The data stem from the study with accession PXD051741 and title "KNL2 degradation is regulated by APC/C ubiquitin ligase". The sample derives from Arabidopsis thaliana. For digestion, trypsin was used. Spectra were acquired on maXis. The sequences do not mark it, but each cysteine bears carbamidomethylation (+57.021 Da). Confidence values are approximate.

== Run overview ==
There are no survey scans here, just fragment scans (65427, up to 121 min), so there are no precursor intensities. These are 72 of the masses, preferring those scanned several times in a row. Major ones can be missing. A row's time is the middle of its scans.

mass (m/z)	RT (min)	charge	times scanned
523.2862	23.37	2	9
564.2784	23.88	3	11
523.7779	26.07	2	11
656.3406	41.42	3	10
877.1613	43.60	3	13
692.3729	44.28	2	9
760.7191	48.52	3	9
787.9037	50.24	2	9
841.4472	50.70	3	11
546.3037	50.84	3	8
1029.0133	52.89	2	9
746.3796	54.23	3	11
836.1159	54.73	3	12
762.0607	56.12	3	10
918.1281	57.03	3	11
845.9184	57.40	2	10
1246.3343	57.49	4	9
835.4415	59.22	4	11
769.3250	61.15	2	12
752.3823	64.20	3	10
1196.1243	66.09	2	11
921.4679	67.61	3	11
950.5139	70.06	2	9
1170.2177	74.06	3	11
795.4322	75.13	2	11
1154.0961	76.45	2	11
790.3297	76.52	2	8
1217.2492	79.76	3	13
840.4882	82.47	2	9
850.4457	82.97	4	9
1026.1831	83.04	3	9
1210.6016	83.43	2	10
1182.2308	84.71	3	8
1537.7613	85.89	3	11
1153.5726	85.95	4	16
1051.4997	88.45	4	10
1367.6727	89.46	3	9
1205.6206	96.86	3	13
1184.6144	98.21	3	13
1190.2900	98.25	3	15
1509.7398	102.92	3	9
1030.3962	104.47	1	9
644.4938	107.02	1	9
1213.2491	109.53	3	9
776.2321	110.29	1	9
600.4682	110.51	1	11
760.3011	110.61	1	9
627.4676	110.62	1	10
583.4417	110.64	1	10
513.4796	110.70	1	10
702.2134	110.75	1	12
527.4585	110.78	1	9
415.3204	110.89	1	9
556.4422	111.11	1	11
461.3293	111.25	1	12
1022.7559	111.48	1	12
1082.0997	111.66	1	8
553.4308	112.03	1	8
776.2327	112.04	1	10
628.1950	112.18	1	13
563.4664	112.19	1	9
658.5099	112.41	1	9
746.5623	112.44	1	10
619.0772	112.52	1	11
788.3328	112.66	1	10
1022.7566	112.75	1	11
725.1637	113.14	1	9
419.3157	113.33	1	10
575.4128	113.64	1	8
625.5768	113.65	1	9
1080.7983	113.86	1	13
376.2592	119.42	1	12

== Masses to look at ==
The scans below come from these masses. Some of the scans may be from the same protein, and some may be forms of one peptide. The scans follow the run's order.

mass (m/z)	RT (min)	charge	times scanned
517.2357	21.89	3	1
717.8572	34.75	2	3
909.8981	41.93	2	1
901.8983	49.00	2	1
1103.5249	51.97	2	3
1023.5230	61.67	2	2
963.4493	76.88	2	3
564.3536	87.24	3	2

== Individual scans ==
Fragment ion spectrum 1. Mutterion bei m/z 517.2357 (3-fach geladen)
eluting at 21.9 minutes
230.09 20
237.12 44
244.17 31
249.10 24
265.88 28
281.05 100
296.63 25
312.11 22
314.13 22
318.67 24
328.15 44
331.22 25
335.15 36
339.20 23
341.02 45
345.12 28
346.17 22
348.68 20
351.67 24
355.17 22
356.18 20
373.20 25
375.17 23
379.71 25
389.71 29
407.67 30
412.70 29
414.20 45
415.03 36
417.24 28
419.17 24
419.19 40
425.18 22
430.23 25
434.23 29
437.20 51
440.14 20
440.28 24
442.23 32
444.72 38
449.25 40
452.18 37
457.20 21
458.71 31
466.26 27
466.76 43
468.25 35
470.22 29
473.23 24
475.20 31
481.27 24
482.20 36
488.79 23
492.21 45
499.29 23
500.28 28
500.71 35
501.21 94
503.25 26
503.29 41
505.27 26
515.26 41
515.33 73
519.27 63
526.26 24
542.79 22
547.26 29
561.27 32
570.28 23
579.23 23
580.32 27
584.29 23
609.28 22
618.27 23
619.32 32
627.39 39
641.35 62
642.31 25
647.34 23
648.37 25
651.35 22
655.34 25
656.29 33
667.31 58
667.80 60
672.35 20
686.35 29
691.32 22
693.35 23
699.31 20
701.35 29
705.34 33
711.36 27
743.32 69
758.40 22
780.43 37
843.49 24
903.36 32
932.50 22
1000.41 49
Annotated peaks: 743.32 (y6); 437.20 (b4); 1000.41 (y8); 237.12 (a2); 419.19 (b4-H2O); 452.18 (y7 2+); 335.15 (y2); 500.71 (y8 2+); 656.29 (y5); 903.36 (y7); 647.34 (b6)
Proposed sequence: TYATIPCSSPHCR - fairly confident, 90%
From: Aspartyl protease family protein 2 (APF2, Q9LNJ3)

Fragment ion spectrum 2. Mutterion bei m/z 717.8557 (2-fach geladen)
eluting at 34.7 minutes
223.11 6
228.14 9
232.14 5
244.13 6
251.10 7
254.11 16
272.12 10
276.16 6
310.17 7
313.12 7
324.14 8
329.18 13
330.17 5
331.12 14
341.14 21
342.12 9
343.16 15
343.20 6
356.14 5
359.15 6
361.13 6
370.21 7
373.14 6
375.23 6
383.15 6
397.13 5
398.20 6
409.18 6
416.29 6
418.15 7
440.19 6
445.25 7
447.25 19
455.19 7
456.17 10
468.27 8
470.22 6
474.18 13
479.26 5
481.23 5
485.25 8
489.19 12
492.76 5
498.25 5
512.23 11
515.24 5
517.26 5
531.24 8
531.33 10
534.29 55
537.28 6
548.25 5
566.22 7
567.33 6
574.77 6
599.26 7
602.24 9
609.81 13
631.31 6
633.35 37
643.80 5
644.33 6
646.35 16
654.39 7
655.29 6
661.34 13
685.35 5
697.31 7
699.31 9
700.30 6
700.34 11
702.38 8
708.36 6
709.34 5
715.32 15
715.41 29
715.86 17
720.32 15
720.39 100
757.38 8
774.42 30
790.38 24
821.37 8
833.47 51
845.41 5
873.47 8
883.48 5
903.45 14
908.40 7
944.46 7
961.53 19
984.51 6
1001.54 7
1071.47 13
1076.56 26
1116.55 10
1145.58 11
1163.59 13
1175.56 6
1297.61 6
Annotated peaks: nothing assigned
Proposed sequence: not identified
A peptide near this m/z would explain some peaks: KGM[Oxidation]SQLELEDQVQDDLKR (3+, m/z 716.69): 416.29 (y3); 531.33 (y4); 548.25 (b5); 646.35 (y5); 774.42 (y6); 790.38 (b7); 903.45 (b8); 1001.54 (y8)

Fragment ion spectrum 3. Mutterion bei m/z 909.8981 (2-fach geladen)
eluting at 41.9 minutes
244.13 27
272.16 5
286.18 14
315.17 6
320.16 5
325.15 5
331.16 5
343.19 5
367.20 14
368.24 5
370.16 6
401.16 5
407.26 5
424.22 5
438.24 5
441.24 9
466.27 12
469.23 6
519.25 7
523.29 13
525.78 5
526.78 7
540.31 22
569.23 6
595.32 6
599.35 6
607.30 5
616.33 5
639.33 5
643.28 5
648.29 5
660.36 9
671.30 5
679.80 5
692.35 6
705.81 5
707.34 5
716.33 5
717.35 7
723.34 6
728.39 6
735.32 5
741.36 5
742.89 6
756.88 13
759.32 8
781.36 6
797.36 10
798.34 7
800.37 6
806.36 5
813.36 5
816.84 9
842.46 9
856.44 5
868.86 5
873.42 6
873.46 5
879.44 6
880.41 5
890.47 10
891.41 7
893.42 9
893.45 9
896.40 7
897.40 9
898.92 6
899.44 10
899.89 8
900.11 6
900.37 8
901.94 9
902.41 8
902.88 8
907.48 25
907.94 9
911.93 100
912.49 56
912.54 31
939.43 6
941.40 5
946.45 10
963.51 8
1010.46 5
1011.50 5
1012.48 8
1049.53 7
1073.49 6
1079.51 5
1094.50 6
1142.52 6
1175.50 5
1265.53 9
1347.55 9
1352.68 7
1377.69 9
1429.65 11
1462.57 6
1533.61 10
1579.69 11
Annotated peaks: 286.18 (b3); 367.20 (y3); 466.27 (y4); 1533.61 (y14); 1347.55 (y12); 816.84 (y15 2+); 759.32 (b8); 1462.57 (y13); 741.36 (y6); 1175.50 (y10)
Proposed sequence: SVVADDGDDGFQM[Oxidation]VYGK - fairly confident, 90%
From: Protein RRP6-like 2 (RRP6L2, A9LLI7)

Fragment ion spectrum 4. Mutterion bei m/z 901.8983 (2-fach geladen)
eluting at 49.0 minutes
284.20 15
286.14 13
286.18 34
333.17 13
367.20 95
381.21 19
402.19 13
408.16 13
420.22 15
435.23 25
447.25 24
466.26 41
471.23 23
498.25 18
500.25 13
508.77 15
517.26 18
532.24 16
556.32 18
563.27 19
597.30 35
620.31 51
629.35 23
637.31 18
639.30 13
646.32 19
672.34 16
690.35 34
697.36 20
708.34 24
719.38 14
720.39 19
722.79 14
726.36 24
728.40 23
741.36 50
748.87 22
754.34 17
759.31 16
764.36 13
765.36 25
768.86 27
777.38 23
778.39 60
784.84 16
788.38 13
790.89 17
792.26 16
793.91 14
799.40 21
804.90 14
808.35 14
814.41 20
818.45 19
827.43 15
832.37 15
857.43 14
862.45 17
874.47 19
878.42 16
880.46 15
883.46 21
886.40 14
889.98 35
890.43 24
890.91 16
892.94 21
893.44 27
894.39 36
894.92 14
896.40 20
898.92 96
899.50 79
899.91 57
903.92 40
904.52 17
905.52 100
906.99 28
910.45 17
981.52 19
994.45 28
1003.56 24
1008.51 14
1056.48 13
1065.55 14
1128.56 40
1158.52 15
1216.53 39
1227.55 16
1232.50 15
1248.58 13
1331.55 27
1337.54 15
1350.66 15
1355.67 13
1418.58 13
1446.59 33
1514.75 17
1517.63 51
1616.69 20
Against scan 3, the neutral mass is about 16.00 Da lighter. Shared peaks include scan 3's b3, b8, y3 and y4. Moved by the same mass: that scan's y12 to 1331.55, y13 to 1446.59, y14 to 1517.63.
Annotated peaks: 367.20 (y3); 1517.63 (y14); 466.26 (y4); 1216.53 (y11); 597.30 (y5); 286.18 (b3); 1446.59 (y13); 1331.55 (y12); 708.34 (y6-NH3); 1616.69 (y15); 759.31 (b8); 1337.54 (b13); 1418.58 (b14-H2O)
Proposed sequence: SVVADDGDDGFQMVYGK - confident, 99%
From: Protein RRP6-like 2 (RRP6L2, A9LLI7)

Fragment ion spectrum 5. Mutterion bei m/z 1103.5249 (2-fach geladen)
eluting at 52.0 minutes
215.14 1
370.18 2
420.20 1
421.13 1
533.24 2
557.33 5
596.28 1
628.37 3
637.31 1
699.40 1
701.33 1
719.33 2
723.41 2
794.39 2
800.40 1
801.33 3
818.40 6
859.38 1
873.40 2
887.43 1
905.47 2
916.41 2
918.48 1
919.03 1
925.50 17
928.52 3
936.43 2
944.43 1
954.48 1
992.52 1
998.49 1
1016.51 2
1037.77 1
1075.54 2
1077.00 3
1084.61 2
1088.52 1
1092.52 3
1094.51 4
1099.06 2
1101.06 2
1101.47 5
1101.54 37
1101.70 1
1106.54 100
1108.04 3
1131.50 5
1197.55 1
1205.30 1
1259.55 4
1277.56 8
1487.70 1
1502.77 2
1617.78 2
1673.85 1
Annotated peaks: 818.40 (b9); 1131.50 (y10); 1094.51 (precursor-H2O 2+); 916.41 (y8); 533.24 (b6); 1075.54 (b12); 719.33 (b8); 800.40 (b9-H2O); 887.43 (b10-H2O); 944.43 (b11-H2O); 701.33 (b8-H2O); 859.38 (y7); 1487.70 (y14)
Proposed sequence: PGGFSSSVVSGLSQGSGEYFTR - fairly confident, 90%
From: Aspartyl protease family protein 2 (APF2, Q9LNJ3)

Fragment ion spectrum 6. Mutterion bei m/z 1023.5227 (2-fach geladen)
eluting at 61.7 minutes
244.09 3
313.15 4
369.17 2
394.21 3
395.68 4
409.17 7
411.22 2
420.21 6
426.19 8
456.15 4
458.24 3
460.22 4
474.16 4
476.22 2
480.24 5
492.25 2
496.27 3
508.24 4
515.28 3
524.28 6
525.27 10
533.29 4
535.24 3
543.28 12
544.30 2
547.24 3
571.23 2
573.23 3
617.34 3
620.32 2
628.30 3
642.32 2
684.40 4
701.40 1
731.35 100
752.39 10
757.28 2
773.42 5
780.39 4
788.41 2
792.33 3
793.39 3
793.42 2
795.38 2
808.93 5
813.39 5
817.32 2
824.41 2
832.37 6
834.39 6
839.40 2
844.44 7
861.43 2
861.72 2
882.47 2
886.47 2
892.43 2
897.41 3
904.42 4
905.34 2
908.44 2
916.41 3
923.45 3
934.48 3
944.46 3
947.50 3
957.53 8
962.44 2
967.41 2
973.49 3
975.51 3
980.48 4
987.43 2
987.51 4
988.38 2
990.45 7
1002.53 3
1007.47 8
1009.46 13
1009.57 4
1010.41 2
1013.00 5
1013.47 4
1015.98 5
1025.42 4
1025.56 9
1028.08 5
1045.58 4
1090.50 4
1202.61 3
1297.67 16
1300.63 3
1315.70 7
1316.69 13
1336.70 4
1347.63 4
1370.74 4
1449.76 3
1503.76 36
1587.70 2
Annotated peaks: nothing assigned
Proposed sequence: not identified

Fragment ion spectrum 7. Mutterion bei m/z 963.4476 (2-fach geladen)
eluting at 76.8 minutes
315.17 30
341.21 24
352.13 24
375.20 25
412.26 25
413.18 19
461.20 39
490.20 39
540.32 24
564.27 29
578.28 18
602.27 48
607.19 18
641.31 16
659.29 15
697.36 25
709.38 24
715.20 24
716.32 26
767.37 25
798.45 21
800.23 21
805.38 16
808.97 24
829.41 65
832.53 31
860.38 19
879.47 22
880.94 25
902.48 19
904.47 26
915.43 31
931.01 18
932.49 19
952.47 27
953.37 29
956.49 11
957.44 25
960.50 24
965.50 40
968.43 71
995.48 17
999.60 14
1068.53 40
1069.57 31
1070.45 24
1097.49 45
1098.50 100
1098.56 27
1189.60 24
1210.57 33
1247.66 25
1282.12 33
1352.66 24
Annotated peaks: 968.43 (y8); 829.41 (b7); 602.27 (b5); 1097.49 (y9); 1210.57 (y10); 716.32 (b6)
Proposed sequence: [Gln->pyro-Glu]-QTEFLNIEPFDYEAAR - fairly confident, 90%
From: Protein RRP6-like 2 (RRP6L2, A9LLI7)

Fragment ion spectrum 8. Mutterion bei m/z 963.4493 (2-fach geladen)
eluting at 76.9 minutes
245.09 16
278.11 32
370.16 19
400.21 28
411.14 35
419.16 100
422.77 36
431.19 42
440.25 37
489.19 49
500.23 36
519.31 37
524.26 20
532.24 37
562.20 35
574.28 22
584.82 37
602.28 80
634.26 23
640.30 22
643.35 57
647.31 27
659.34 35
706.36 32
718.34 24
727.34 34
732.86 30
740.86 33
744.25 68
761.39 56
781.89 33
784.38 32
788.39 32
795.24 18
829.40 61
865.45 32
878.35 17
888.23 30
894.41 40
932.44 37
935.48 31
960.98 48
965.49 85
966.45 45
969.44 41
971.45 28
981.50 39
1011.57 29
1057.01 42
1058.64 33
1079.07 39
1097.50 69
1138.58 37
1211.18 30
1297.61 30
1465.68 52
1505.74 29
Same precursor as scan 7 and at about the same time. Shared peaks include scan 7's b5, b7 and y9.
Annotated peaks: 602.28 (b5); 1097.50 (y9); 829.40 (b7); 489.19 (b4); 784.38 (y13-NH3 2+)
Proposed sequence: [Gln->pyro-Glu]-QTEFLNIEPFDYEAAR - tentative, 60%
From: Protein RRP6-like 2 (RRP6L2, A9LLI7), if the peptide is right

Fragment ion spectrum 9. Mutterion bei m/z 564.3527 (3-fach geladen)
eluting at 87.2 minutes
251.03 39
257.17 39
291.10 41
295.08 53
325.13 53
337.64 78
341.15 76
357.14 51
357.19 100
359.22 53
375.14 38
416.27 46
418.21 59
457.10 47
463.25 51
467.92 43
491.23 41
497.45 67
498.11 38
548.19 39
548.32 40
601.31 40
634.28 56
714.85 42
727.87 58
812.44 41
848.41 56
Annotated peaks: nothing assigned
Proposed sequence: none found

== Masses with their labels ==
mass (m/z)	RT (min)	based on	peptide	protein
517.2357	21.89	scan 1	TYATIPCSSPHCR	APF2
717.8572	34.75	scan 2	no label	-
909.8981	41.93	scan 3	SVVADDGDDGFQM[Oxidation]VYGK	RRP6L2
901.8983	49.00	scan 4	SVVADDGDDGFQMVYGK	RRP6L2
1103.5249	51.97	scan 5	PGGFSSSVVSGLSQGSGEYFTR	APF2
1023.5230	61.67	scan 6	no label	-
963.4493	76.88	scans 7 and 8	[Gln->pyro-Glu]-QTEFLNIEPFDYEAAR	RRP6L2
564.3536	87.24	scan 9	no label	-

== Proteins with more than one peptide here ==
- Scans 1 and 5: 2 peptides of Aspartyl protease family protein 2 (APF2, Q9LNJ3). These scans cover residues 124-145 and 191-203 of its 485 residues.
- Scans 3, 4 and 7: 2 peptides of Protein RRP6-like 2 (RRP6L2, A9LLI7). These scans cover residues 133-149 and 801-816 of its 870 residues. Scan 8 may belong here too.